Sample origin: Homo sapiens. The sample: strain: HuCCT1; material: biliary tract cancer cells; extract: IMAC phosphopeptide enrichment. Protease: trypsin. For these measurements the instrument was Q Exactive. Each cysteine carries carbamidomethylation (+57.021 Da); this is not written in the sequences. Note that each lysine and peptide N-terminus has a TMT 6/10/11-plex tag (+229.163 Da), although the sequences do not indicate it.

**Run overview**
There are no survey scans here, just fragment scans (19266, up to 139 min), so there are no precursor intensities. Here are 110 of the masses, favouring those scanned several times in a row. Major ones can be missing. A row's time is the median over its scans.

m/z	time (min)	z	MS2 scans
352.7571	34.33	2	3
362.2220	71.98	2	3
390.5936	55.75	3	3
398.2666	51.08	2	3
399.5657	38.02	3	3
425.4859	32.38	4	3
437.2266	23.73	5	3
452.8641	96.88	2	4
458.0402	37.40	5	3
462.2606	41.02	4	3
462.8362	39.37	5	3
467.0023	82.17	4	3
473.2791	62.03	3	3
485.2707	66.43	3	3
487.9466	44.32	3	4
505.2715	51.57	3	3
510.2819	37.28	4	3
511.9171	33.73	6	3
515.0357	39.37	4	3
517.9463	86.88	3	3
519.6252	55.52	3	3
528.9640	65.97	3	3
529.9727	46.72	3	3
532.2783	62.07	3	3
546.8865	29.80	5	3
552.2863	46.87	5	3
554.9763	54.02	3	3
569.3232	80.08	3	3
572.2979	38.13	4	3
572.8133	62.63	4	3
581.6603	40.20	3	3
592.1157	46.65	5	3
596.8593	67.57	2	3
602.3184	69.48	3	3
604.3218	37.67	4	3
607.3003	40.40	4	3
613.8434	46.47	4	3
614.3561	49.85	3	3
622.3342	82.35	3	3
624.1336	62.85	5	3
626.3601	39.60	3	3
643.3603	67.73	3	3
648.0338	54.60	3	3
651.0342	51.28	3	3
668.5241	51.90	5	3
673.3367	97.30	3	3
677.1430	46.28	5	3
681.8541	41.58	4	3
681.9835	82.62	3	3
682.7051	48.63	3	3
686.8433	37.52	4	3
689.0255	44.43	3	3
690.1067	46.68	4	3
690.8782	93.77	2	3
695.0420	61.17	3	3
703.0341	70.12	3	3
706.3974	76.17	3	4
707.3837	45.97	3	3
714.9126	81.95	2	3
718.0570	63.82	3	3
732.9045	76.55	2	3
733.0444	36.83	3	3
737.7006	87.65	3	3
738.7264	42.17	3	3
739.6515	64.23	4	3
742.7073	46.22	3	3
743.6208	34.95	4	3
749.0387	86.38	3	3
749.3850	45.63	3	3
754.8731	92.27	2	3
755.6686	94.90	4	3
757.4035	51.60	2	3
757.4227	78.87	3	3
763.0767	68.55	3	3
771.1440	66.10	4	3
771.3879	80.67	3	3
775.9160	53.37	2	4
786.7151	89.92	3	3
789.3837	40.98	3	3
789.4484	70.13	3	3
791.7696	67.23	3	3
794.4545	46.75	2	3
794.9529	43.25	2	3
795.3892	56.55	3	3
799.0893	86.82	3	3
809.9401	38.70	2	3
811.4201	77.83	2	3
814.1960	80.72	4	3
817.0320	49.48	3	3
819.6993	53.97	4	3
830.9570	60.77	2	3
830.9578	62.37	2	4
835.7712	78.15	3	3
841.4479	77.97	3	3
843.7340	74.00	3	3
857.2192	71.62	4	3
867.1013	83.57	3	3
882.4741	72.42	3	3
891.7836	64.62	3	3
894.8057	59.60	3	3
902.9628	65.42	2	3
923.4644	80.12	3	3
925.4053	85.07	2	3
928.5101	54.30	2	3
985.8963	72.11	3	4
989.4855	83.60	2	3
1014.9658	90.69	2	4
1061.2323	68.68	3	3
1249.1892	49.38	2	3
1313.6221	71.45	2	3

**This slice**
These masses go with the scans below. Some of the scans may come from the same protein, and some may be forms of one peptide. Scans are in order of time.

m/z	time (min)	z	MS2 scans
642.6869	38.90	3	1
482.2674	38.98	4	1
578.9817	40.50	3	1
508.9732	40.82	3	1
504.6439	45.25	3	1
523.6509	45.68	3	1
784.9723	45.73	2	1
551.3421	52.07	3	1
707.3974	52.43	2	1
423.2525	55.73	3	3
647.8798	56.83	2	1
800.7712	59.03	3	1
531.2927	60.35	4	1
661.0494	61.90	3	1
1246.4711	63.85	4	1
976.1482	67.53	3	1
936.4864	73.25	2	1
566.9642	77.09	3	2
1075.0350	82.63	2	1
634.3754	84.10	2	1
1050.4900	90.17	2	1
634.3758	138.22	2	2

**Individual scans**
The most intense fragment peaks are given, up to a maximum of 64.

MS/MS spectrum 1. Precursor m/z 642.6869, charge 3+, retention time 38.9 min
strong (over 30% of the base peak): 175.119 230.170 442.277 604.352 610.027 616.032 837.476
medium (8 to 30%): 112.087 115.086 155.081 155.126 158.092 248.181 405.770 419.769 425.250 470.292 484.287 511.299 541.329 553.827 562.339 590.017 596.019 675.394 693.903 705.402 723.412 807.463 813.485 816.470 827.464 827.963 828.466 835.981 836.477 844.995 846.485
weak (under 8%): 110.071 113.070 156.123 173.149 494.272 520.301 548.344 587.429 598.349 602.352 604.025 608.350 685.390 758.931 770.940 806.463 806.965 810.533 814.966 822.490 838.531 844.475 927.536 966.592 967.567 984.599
Peak annotations: 610.027 [prec-H3PO4+++] | 442.277 [y4] | 175.119 [y1] | 230.170 [cleaved tag] | 693.903 [b9-H3PO4++] | 562.339 [b6++] | 705.402 [y7-H3PO4] | 553.827 [b6-NH3++] | 158.092 [y1-NH3] | 112.087 [Imm-R-NH3] | 155.081 [int PG] | 484.287 [b5++] | 511.299 [y5-H3PO4] | 425.250 [y4-NH3] | 419.769 [b4++] | 770.940 [b11-H3PO4++] | 587.429 [b1] | 967.567 [b5] | 838.531 [b4] | 602.352 [b7-NH3++] | 608.350 [y6-H3PO4] | 110.071 [Imm-H] | 810.533 [a4]
Call: KGGHERPPS(+79.97)PGLR
Confidence: near certain
Could also be: n/a

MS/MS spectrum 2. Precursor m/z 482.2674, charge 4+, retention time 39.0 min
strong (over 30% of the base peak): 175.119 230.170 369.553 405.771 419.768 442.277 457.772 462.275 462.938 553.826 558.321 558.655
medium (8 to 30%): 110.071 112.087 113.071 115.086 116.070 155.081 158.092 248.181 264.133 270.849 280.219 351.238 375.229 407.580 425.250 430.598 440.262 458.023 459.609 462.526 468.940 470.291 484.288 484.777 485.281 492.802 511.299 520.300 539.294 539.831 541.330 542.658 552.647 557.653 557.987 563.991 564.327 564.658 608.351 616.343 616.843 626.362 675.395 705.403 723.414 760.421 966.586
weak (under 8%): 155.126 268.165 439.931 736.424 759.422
The same neutral mass as scan 1, in a different charge state and at about the same time. Shared peaks include that scan's b4++, b5++, y1 and y4.
Peak annotations: 442.277 [y4] | 175.119 [y1] | 230.170 [cleaved tag] | 457.772 [prec-H3PO4++++] | 553.826 [b6-NH3++] | 419.768 [b4++] | 375.229 [b6+++] | 158.092 [y1-NH3] | 425.250 [y4-NH3] | 110.071 [Imm-H] | 112.087 [Imm-R-NH3] | 458.023 [prec-H3PO4++++ 13C] | 511.299 [y5-H3PO4] | 484.288 [b5++] | 705.403 [y7-H3PO4] | 608.351 [y6-H3PO4] | 351.238 [b3++] | 407.580 [b7+++] | 440.262 [b8+++ 13C] | 439.931 [b8+++] | 268.165 [int PGL]
Call: KGGHERPPS(+79.97)PGLR
Confidence: near certain
Could also be: n/a

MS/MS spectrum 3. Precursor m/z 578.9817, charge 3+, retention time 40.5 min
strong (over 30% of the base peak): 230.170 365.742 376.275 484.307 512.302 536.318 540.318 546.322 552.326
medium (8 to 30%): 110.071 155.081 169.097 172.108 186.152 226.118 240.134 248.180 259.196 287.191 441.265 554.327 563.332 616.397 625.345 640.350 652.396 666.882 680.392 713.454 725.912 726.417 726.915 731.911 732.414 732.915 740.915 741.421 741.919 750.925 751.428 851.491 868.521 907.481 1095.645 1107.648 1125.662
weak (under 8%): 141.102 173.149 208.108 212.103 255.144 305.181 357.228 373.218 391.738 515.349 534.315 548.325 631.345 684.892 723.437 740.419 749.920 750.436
Peak annotations: 230.170 [cleaved tag] | 512.302 [b4] | 546.322 [prec-H3PO4+++] | 365.742 [y4++] | 484.307 [a4] | 376.275 [y1] | 680.392 [b6] | 287.191 [b1] | 751.428 [b7] | 441.265 [b3] | 1125.662 [y9-H3PO4] | 616.397 [y3-NH3] | 259.196 [a1] | 563.332 [y9-H3PO4++] | 652.396 [a6] | 226.118 [int PGA] | 713.454 [y4-NH3] | 240.134 [int APA] | 907.481 [b9-H3PO4] | 515.349 [y2-NH3] | 723.437 [a7] | 631.345 [b12-H3PO4++] | 357.228 [y4-NH3++]
Call: GPGAPAASS(+79.97)PTRK
Confidence: likely
Could also be: GPGAPAAS(+79.97)SPTRK (long shot)
These differ only in where the modification sits.

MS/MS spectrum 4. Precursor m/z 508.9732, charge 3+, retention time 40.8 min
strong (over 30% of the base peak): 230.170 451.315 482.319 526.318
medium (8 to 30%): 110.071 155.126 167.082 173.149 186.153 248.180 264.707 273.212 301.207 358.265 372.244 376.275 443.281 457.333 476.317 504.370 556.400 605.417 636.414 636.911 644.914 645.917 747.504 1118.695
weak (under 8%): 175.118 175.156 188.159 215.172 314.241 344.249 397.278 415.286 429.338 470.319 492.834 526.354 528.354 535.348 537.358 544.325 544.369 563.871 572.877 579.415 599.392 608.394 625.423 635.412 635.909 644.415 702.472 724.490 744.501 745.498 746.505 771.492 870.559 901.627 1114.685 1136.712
Peak annotations: 230.170 [cleaved tag] | 451.315 [y4++] | 526.318 [b4-H3PO4] | 476.317 [prec-H3PO4+++] | 301.207 [b1] | 376.275 [y1] | 358.265 [y1-H2O] | 372.244 [b2] | 273.212 [a1] | 443.281 [b3] | 526.354 [int PAK] | 901.627 [y4] | 344.249 [a2] | 492.834 [y5-H3PO4++] | 528.354 [y6-H3PO4++] | 563.871 [y7-H3PO4++] | 415.286 [a3]
Call: AAAT(+79.97)PAKK
Confidence: near certain
Could also be: n/a

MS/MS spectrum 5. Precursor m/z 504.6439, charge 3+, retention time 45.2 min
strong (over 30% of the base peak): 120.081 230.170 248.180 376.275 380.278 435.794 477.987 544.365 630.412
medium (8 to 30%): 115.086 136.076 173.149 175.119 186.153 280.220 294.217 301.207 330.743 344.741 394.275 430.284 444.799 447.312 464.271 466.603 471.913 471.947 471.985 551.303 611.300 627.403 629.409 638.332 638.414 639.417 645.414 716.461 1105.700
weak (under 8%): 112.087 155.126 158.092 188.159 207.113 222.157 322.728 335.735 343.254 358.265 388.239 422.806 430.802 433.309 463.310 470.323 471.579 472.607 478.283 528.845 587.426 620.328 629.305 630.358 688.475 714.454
Peak annotations: 230.170 [cleaved tag] | 435.794 [b4-H3PO4++] | 544.365 [y3] | 376.275 [y1] | 471.985 [prec-H3PO4+++] | 344.741 [b2++] | 394.275 [b3++] | 447.312 [y2] | 627.403 [y4-H3PO4] | 430.284 [y2-NH3] | 294.217 [b1++] | 335.735 [b2-H2O++] | 587.426 [b1] | 358.265 [y1-H2O] | 688.475 [b2]
Call: KTVT(+79.97)PAK
Confidence: near certain
Could also be: n/a

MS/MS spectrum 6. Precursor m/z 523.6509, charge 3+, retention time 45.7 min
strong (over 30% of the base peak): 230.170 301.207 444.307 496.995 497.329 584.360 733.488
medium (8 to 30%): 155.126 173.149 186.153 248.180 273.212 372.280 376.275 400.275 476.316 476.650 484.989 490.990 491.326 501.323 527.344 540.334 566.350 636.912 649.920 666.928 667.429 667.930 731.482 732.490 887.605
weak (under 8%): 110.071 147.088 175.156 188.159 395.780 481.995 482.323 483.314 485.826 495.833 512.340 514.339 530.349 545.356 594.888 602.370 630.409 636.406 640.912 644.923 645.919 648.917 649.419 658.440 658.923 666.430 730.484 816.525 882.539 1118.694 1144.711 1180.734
Peak annotations: 230.170 [cleaved tag] | 444.307 [y4++] | 301.207 [b1] | 584.360 [b4-H3PO4] | 400.275 [b2] | 273.212 [a1] | 376.275 [y1] | 491.326 [prec-H3PO4+++ 13C] | 372.280 [a2] | 501.323 [b3] | 887.605 [y4] | 490.990 [prec-H3PO4+++] | 485.826 [y5-H3PO4++] | 483.314 [b3-H2O] | 512.340 [int PGK] | 395.780 [y3++]
Call: AVTT(+79.97)PGKK
Confidence: near certain
Could also be: n/a

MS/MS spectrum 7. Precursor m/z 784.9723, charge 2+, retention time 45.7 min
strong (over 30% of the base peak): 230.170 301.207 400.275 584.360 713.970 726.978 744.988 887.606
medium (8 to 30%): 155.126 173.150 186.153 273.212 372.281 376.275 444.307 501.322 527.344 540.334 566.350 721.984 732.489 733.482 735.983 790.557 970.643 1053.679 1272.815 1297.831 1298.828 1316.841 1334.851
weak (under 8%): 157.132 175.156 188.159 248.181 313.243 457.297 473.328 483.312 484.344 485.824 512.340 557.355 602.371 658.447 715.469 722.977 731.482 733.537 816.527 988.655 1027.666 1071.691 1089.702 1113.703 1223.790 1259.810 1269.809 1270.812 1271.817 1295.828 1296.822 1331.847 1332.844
Same neutral mass as scan 6, at another charge and at about the same time. The peaks in common include that scan's b1, b2, b3, y1, y4 and y4++.
Peak annotations: 230.170 [cleaved tag] | 887.606 [y4] | 301.207 [b1] | 584.360 [b4-H3PO4] | 400.275 [b2] | 273.212 [a1] | 444.307 [y4++] | 735.983 [prec-H3PO4++] | 376.275 [y1] | 372.281 [a2] | 501.322 [b3] | 970.643 [y5-H3PO4] | 790.557 [y3] | 485.824 [y5-H3PO4++] | 512.340 [int PGK] | 733.537 [y2] | 1071.691 [y6-H3PO4] | 473.328 [a3] | 483.312 [b3-H2O]
Call: AVTT(+79.97)PGKK
Confidence: near certain
Could also be: n/a

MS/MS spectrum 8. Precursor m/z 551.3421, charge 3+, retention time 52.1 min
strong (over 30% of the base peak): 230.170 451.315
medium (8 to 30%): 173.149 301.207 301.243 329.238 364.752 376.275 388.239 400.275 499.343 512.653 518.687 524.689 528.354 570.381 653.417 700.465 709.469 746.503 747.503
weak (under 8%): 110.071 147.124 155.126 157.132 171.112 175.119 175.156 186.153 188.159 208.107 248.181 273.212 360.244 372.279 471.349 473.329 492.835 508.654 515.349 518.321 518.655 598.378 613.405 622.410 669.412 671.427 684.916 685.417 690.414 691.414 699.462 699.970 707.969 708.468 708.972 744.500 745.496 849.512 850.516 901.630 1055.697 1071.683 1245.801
Peak annotations: 230.170 [cleaved tag] | 451.315 [y4++] | 400.275 [b2] | 329.238 [b1] | 653.417 [b5-H3PO4] | 376.275 [y1] | 518.687 [prec-H3PO4+++] | 499.343 [b3] | 301.243 [a1] | 570.381 [b4] | 528.354 [y6-H3PO4++] | 901.630 [y4] | 492.835 [y5-H3PO4++] | 613.405 [y8-H3PO4++] | 471.349 [a3] | 372.279 [a2] | 1055.697 [y6-H3PO4]
Call: VAVAT(+79.97)PAKK
Confidence: near certain
Could also be: n/a

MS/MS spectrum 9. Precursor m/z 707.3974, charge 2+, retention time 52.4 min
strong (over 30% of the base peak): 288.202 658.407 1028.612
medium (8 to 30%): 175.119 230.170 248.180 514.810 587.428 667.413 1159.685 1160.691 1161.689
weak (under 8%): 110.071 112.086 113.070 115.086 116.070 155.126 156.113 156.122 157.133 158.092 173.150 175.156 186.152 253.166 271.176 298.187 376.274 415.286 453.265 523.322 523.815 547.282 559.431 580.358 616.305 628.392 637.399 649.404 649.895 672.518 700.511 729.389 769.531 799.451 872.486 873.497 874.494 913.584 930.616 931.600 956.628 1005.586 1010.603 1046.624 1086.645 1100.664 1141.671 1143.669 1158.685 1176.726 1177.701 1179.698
Peak annotations: 288.202 [y2] | 658.407 [prec-H3PO4++] | 1028.612 [b6-H3PO4] | 230.170 [cleaved tag] | 175.119 [y1] | 514.810 [b6-H3PO4++] | 587.428 [b1] | 271.176 [y2-NH3] | 158.092 [y1-NH3] | 559.431 [a1] | 769.531 [b3-H3PO4] | 700.511 [b2] | 112.086 [Imm-R-NH3] | 616.305 [y6-H3PO4] | 547.282 [y5] | 729.389 [y7-H3PO4] | 913.584 [b5-H3PO4] | 672.518 [a2]
Call: KLS(+79.97)SGDLR
Confidence: near certain
Could also be: n/a

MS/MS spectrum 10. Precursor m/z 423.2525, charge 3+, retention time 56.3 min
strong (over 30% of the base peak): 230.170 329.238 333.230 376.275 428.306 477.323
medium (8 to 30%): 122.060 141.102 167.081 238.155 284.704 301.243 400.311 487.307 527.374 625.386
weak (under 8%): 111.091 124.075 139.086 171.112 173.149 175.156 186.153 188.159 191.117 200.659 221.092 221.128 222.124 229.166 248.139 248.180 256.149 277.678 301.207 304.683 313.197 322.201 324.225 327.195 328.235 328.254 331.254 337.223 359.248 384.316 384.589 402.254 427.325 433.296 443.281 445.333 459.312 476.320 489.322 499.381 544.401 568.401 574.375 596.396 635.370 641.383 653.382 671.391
Peak annotations: 329.238 [b1] | 428.306 [b2] | 477.323 [y2] | 230.170 [cleaved tag] | 376.275 [y1] | 301.243 [a1] | 400.311 [a2] | 527.374 [b3] | 596.396 [b4-H3PO4] | 459.312 [y2-H2O] | 574.375 [y3] | 499.381 [a3] | 359.248 [y1-NH3] | 322.201 [y4-H3PO4++]
Call: VVVS(+79.97)PTK
Confidence: near certain
Could also be: n/a

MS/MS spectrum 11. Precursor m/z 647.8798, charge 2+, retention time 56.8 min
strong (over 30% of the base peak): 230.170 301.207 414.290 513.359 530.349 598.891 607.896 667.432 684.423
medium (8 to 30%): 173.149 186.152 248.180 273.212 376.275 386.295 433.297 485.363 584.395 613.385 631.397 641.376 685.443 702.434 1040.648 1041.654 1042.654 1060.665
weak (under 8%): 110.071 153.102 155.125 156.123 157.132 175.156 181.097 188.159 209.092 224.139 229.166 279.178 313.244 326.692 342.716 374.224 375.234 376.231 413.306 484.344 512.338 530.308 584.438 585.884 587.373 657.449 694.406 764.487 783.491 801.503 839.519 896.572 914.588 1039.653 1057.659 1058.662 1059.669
Peak annotations: 230.170 [cleaved tag] | 530.349 [y3] | 414.290 [b2] | 301.207 [b1] | 513.359 [b3] | 667.432 [b5-H3PO4] | 598.891 [prec-H3PO4++] | 684.423 [y5-H3PO4] | 273.212 [a1] | 584.395 [b4] | 376.275 [y1] | 386.295 [a2] | 613.385 [y4-H3PO4] | 485.363 [a3] | 433.297 [y2] | 783.491 [y6-H3PO4] | 896.572 [y7-H3PO4] | 512.338 [y3-H2O] | 342.716 [y5-H3PO4++] | 764.487 [b6-H3PO4]
Call: ALVAT(+79.97)PGK
Confidence: near certain
Could also be: n/a

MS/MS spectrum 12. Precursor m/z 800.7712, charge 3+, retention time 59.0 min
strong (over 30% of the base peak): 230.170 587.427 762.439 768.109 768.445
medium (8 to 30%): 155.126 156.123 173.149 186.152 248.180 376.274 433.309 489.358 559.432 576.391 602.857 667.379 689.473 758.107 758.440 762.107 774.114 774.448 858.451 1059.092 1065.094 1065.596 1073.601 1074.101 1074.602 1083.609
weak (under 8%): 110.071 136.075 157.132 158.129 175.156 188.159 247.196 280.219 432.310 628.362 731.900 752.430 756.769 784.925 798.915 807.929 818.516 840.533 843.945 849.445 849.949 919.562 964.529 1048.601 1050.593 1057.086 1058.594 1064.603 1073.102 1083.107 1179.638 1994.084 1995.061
Peak annotations: 230.170 [cleaved tag] | 768.445 [prec-H3PO4+++ 13C] | 587.427 [b1] | 768.109 [prec-H3PO4+++] | 376.274 [y1] | 559.432 [a1] | 576.391 [y3] | 667.379 [y9++] | 689.473 [y4] | 489.358 [y2] | 858.451 [y13-H3PO4++] | 602.857 [y8++] | 1048.601 [y7] | 919.562 [y6] | 818.516 [y5] | 840.533 [b4-H3PO4] | 731.900 [y10++]
Call: KPSS(+79.97)EERETEISLK
Confidence: toss-up
Could also be: KPS(+79.97)SEERETEISLK (toss-up)
These differ only in where the modification sits.

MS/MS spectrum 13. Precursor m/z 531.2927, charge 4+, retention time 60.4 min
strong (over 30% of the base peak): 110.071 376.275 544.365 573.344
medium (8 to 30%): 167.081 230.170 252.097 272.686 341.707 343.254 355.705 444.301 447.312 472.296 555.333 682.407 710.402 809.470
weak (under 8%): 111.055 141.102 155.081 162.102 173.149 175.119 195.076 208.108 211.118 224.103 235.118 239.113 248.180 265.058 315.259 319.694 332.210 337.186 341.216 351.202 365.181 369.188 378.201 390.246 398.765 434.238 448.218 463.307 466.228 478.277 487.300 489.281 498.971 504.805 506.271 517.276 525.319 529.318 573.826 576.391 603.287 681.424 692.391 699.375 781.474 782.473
Peak annotations: 110.071 [Imm-H] | 544.365 [y3] | 573.344 [b3] | 376.275 [y1] | 230.170 [cleaved tag] | 472.296 [b2] | 447.312 [y2] | 710.402 [b4] | 682.407 [a4] | 343.254 [b1] | 555.333 [b3-H2O] | 355.705 [b4++] | 272.686 [y3++] | 809.470 [b5] | 444.301 [a2] | 315.259 [a1] | 239.113 [int TH] | 341.216 [y4++] | 211.118 [int TH-CO] | 782.473 [y5] | 525.319 [y8++] | 155.081 [int PG] | 692.391 [b4-H2O] | 781.474 [a5] | 681.424 [y4] | 265.058 [int PS(+79.97)] | 517.276 [y12+++] | 235.118 [int HP] | 506.271 [int PGLTH]
Call: LETHVPS(+79.97)PGLTHPAK
Confidence: near certain
Could also be: n/a

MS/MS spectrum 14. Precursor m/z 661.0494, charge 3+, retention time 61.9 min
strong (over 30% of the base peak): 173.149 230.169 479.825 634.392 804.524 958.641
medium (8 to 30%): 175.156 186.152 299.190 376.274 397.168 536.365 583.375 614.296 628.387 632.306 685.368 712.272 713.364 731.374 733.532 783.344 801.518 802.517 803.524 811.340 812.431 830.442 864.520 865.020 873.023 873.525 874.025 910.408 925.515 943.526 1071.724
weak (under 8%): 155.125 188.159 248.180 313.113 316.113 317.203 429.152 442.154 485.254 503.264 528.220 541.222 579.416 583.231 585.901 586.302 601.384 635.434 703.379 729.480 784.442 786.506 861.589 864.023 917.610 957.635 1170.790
Peak annotations: 958.641 [y4] | 230.169 [cleaved tag] | 479.825 [y4++] | 812.431 [b6-H3PO4] | 713.364 [b5-H3PO4] | 376.274 [y1] | 712.272 [b4] | 614.296 [b4-H3PO4] | 811.340 [b5] | 628.387 [prec-H3PO4+++] | 925.515 [b7-H3PO4] | 1071.724 [y5] | 536.365 [y5++] | 733.532 [y2] | 910.408 [b6] | 397.168 [b1] | 783.344 [a5] | 583.375 [int PQK] | 583.231 [b3] | 316.113 [int GEE] | 861.589 [y3] | 485.254 [b3-H3PO4] | 585.901 [y6++] | 1170.790 [y6] | 635.434 [y7++]
Call: S(+79.97)GEEVVIPQKK
Confidence: near certain
Could also be: n/a

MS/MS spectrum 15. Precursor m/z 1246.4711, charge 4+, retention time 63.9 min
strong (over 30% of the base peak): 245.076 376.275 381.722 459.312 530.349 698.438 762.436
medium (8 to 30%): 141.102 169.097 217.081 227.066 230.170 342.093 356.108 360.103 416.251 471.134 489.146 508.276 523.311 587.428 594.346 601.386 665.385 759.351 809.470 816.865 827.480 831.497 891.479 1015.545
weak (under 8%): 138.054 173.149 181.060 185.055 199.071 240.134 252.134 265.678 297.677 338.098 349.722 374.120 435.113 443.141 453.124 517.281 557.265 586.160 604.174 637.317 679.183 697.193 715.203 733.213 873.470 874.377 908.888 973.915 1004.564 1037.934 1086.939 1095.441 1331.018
Peak annotations: 698.438 [y5-CH4SO] | 762.436 [y5] | 376.275 [y1] | 381.722 [y5++] | 530.349 [y3-CH4SO] | 459.312 [y2-CH4SO] | 230.170 [cleaved tag] | 827.480 [y6-CH4SO] | 601.386 [y4-CH4SO] | 523.311 [y2] | 594.346 [y3] | 360.103 [int EDD] | 891.479 [y6] | 759.351 [b9-H3PO4++] | 665.385 [y4] | 356.108 [int DEE-H2O] | 416.251 [b3++] | 831.497 [b3] | 508.276 [b5-H3PO4++] | 342.093 [int EDD-H2O] | 1015.545 [b5-H3PO4] | 816.865 [b10-H3PO4++] | 489.146 [int EEDD] | 587.428 [b1] | 637.317 [b7-H3PO4++] | 874.377 [b11-H3PO4++] | 265.678 [y3-CH4SO++] | 240.134 [int PAA] | 297.677 [y3++] | 1004.564 [y7] | 557.265 [b5++] | 873.470 [y6-H2O] | 374.120 [int DEE] | 349.722 [y5-CH4SO++]
Call: KEDS(+79.97)DEEEDDDS(+79.97)EEDEEDDEDEDEDEDEIEPAAM(+15.99)K
Confidence: very likely
Could also be: n/a

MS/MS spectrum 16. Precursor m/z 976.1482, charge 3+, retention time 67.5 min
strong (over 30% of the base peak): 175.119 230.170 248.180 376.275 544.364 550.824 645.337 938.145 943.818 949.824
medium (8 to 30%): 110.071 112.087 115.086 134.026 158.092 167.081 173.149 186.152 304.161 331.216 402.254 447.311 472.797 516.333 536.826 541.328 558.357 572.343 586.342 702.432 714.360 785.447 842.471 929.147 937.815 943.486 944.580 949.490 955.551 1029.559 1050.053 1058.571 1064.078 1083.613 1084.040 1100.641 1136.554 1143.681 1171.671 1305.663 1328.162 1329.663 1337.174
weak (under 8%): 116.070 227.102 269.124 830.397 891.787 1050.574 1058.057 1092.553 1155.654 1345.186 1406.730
Peak annotations: 230.170 [cleaved tag] | 943.818 [prec-H3PO4+++ 13C] | 175.119 [y1] | 645.337 [y5] | 550.824 [b8++] | 943.486 [prec-H3PO4+++] | 1143.681 [a9] | 842.471 [b6-NH3] | 541.328 [b3-NH3] | 112.087 [Imm-R-NH3] | 558.357 [b3] | 714.360 [y6-H3PO4] | 586.342 [b9++] | 331.216 [b1] | 304.161 [y2] | 785.447 [b5-NH3] | 1100.641 [b8] | 158.092 [y1-NH3] | 1171.671 [b9] | 1083.613 [b8-NH3] | 402.254 [b2] | 955.551 [b7-NH3] | 1058.057 [b18++] | 1092.553 [b19-H3PO4++]
Call: TARPFGIQAPGGTSQMERS(+79.97)PMLER
Confidence: very likely
Could also be: n/a

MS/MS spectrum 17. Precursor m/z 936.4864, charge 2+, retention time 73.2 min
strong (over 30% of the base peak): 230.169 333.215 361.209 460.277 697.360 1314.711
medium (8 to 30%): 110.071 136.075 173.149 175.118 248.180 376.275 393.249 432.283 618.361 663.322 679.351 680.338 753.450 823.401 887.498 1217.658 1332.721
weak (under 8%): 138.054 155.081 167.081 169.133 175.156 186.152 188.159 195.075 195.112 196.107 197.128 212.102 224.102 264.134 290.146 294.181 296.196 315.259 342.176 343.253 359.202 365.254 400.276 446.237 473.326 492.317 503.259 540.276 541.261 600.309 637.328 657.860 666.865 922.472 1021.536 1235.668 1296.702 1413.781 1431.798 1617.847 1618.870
Peak annotations: 361.209 [b1] | 230.169 [cleaved tag] | 697.360 [y7] | 460.277 [b2] | 333.215 [a1] | 1314.711 [y14-H3PO4] | 432.283 [a2] | 393.249 [int VPPV] | 1217.658 [y13-H3PO4] | 823.401 [y9-H3PO4] | 679.351 [y7-H2O] | 680.338 [y7-NH3] | 753.450 [b5] | 887.498 [prec-H3PO4++] | 175.118 [y1] | 657.860 [y14-H3PO4++] | 922.472 [y10-H3PO4] | 294.181 [int VPP] | 197.128 [int VP] | 492.317 [int PPVVV] | 1413.781 [y15-H3PO4] | 169.133 [int VP-CO] | 342.176 [y3-NH3] | 195.112 [int PP] | 359.202 [y3] | 1021.536 [y11-H3PO4] | 600.309 [y6] | 155.081 [int PG] | 503.259 [y5] | 296.196 [int PVV] | 446.237 [y4]
Call: MVPPVVVGS(+79.97)PPGSPSR
Confidence: near certain
Could also be: n/a

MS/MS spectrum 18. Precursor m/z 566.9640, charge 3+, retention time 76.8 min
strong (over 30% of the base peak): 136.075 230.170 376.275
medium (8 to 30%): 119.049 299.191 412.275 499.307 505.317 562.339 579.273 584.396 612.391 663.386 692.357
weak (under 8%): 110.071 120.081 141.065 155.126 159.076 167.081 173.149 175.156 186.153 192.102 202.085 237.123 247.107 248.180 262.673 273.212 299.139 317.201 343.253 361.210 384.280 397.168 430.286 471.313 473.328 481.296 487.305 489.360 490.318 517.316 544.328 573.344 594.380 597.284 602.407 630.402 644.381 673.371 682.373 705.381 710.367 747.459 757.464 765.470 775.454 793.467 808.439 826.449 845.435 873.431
Peak annotations: 136.075 [Imm-Y] | 230.170 [cleaved tag] | 376.275 [y1] | 562.339 [y3] | 579.273 [b3-H2O] | 663.386 [y4] | 505.317 [y2] | 412.275 [b2-H3PO4] | 692.357 [b4-H2O] | 499.307 [b3-H3PO4] | 612.391 [b4-H3PO4] | 397.168 [b1] | 775.454 [b5-H3PO4] | 710.367 [b4] | 845.435 [a5] | 682.373 [a4] | 159.076 [int TG] | 873.431 [b5] | 597.284 [b3] | 826.449 [y5] | 487.305 [y2-H2O] | 808.439 [y5-H2O] | 141.065 [int TG-H2O] | 544.328 [y3-H2O]
Call: S(+79.97)ISLYYTGEK
Confidence: very likely
Could also be: SIS(+79.97)LYYTGEK (long shot)
These differ only in where the modification sits.

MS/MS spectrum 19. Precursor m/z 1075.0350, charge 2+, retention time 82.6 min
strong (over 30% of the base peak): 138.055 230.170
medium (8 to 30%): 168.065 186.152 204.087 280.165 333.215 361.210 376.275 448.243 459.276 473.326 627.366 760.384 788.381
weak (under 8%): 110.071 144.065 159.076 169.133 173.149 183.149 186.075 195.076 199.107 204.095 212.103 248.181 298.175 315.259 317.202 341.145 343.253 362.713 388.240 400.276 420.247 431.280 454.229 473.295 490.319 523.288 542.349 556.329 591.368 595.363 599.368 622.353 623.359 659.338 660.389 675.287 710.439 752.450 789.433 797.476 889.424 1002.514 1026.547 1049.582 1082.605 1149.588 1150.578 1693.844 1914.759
Peak annotations: 230.170 [cleaved tag] | 361.210 [b1] | 448.243 [b2] | 333.215 [a1] | 376.275 [y1] | 788.381 [b5] | 760.384 [a5] | 1002.514 [b7] | 420.247 [a2] | 889.424 [b6] | 341.145 [int PNE] | 490.319 [y2] | 1049.582 [y7-H3PO4] | 660.389 [y4-H3PO4] | 789.433 [y5-H3PO4] | 473.295 [y2-NH3] | 1149.588 [b8] | 591.368 [y3] | 659.338 [b4]
Call: MSPNETLFLES(+79.97)TNK
Confidence: very likely
Could also be: n/a

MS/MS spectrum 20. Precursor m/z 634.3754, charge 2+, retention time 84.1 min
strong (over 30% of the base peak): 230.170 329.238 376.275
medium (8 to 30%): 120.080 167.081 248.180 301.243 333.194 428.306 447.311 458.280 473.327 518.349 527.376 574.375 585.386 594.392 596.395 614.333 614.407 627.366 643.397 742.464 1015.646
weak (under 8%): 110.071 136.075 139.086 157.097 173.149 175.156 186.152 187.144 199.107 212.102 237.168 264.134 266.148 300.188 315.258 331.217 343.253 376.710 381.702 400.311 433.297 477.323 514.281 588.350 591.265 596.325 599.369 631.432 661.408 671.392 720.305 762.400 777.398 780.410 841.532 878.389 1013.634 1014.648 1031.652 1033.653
Same neutral mass as scan 10, in a different charge state, but 28 min later. Shared peaks include scan 10's b1, b2, b3, y1, y2 and y3.
Peak annotations: 230.170 [cleaved tag] | 376.275 [y1] | 329.238 [b1] | 585.386 [prec-H3PO4++] | 301.243 [a1] | 428.306 [b2] | 574.375 [y3] | 596.395 [b4-H3PO4] | 527.376 [b3] | 742.464 [y5-H3PO4] | 643.397 [y4-H3PO4] | 841.532 [y6-H3PO4] | 400.311 [a2] | 477.323 [y2]
Call: VVVS(+79.97)PTK
Confidence: near certain
Could also be: n/a

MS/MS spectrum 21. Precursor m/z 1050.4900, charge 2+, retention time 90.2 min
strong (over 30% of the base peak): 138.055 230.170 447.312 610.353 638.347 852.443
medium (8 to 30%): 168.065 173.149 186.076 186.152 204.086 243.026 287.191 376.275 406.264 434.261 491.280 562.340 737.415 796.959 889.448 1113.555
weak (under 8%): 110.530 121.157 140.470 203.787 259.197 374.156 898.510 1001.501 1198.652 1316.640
Peak annotations: 230.170 [cleaved tag] | 852.443 [b6] | 447.312 [y2] | 610.353 [a4] | 638.347 [b4] | 376.275 [y1] | 287.191 [b1] | 491.280 [b3] | 434.261 [b2] | 406.264 [a2] | 1113.555 [b8] | 562.340 [y3] | 889.448 [y6-H3PO4] | 737.415 [b5] | 259.197 [a1] | 1001.501 [prec-H3PO4++]
Call: GFGFVDFNS(+79.97)EEDAK
Confidence: near certain
Could also be: n/a

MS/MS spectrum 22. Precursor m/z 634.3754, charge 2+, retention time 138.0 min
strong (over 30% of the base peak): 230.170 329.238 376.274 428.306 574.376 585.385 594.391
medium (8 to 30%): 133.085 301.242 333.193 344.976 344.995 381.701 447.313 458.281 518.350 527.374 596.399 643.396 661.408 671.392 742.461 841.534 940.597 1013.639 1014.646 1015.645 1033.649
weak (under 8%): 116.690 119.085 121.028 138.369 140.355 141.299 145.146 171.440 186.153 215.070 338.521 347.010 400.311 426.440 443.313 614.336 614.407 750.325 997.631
The same precursor as scan 20, but 54 min later. Shared peaks include that scan's b1, b2, b3, y1 and y3.
Peak annotations: 230.170 [cleaved tag] | 329.238 [b1] | 585.385 [prec-H3PO4++] | 428.306 [b2] | 574.376 [y3] | 376.274 [y1] | 301.242 [a1] | 596.399 [b4-H3PO4] | 742.461 [y5-H3PO4] | 527.374 [b3] | 841.534 [y6-H3PO4] | 643.396 [y4-H3PO4] | 400.311 [a2]
Call: VVVS(+79.97)PTK
Confidence: near certain
Could also be: n/a

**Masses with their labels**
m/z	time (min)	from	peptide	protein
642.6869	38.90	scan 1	KGGHERPPS(+79.97)PGLR	PHLDB1
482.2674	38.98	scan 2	KGGHERPPS(+79.97)PGLR	PHLDB1
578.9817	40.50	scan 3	GPGAPAASS(+79.97)PTRK (site uncertain)	CRYBG2
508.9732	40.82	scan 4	AAAT(+79.97)PAKK	NCL
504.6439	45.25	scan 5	KTVT(+79.97)PAK	NCL
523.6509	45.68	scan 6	AVTT(+79.97)PGKK	NCL
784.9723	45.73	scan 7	AVTT(+79.97)PGKK	NCL
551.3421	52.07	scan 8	VAVAT(+79.97)PAKK	NCL
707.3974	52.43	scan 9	KLS(+79.97)SGDLR	PHLDB1
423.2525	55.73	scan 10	VVVS(+79.97)PTK	NCL
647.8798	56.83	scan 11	ALVAT(+79.97)PGK	NCL
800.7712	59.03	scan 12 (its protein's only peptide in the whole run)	KPSS(+79.97)EERETEISLK (site uncertain)	PSIP1 (rests on one peptide)
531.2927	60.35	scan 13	LETHVPS(+79.97)PGLTHPAK	CRYBG2
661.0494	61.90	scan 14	S(+79.97)GEEVVIPQKK	NCL
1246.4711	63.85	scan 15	KEDS(+79.97)DEEEDDDS(+79.97)EEDEEDDEDEDEDEDEIEPAAM(+15.99)K	NCL
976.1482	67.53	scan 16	TARPFGIQAPGGTSQMERS(+79.97)PMLER	SYNPO (or a close relative)
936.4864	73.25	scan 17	MVPPVVVGS(+79.97)PPGSPSR	CRYBG2
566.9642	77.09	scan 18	S(+79.97)ISLYYTGEK (site uncertain)	NCL
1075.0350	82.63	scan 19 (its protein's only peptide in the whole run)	MSPNETLFLES(+79.97)TNK	RRAGC (or a close relative) (rests on one peptide)
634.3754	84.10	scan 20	VVVS(+79.97)PTK	NCL
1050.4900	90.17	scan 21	GFGFVDFNS(+79.97)EEDAK	NCL
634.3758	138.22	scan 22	VVVS(+79.97)PTK	NCL

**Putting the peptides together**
- Scans 1, 2 and 9: 2 peptides of Pleckstrin homology-like domain family B member 1 (PHLDB1, Q86UU1). These scans cover residues 316-328 and 561-568 of its 1377 residues.
- Scans 3, 13 and 17: 3 peptides of Beta/gamma crystallin domain-containing protein 2 (CRYBG2, Q8N1P7). These scans cover residues 216-231, 357-371 and 466-478 of its 1661 residues.
- Scans 4, 5, 6, 7, 8, 10, 11, 14, 15, 18, 20, 21 and 22: 10 peptides of Nucleolin (NCL, P19338). These scans cover residues 42-52, 64-70, 72-80, 89-110, 117-124, 142-176, 458-467 and 611-624 of its 710 residues.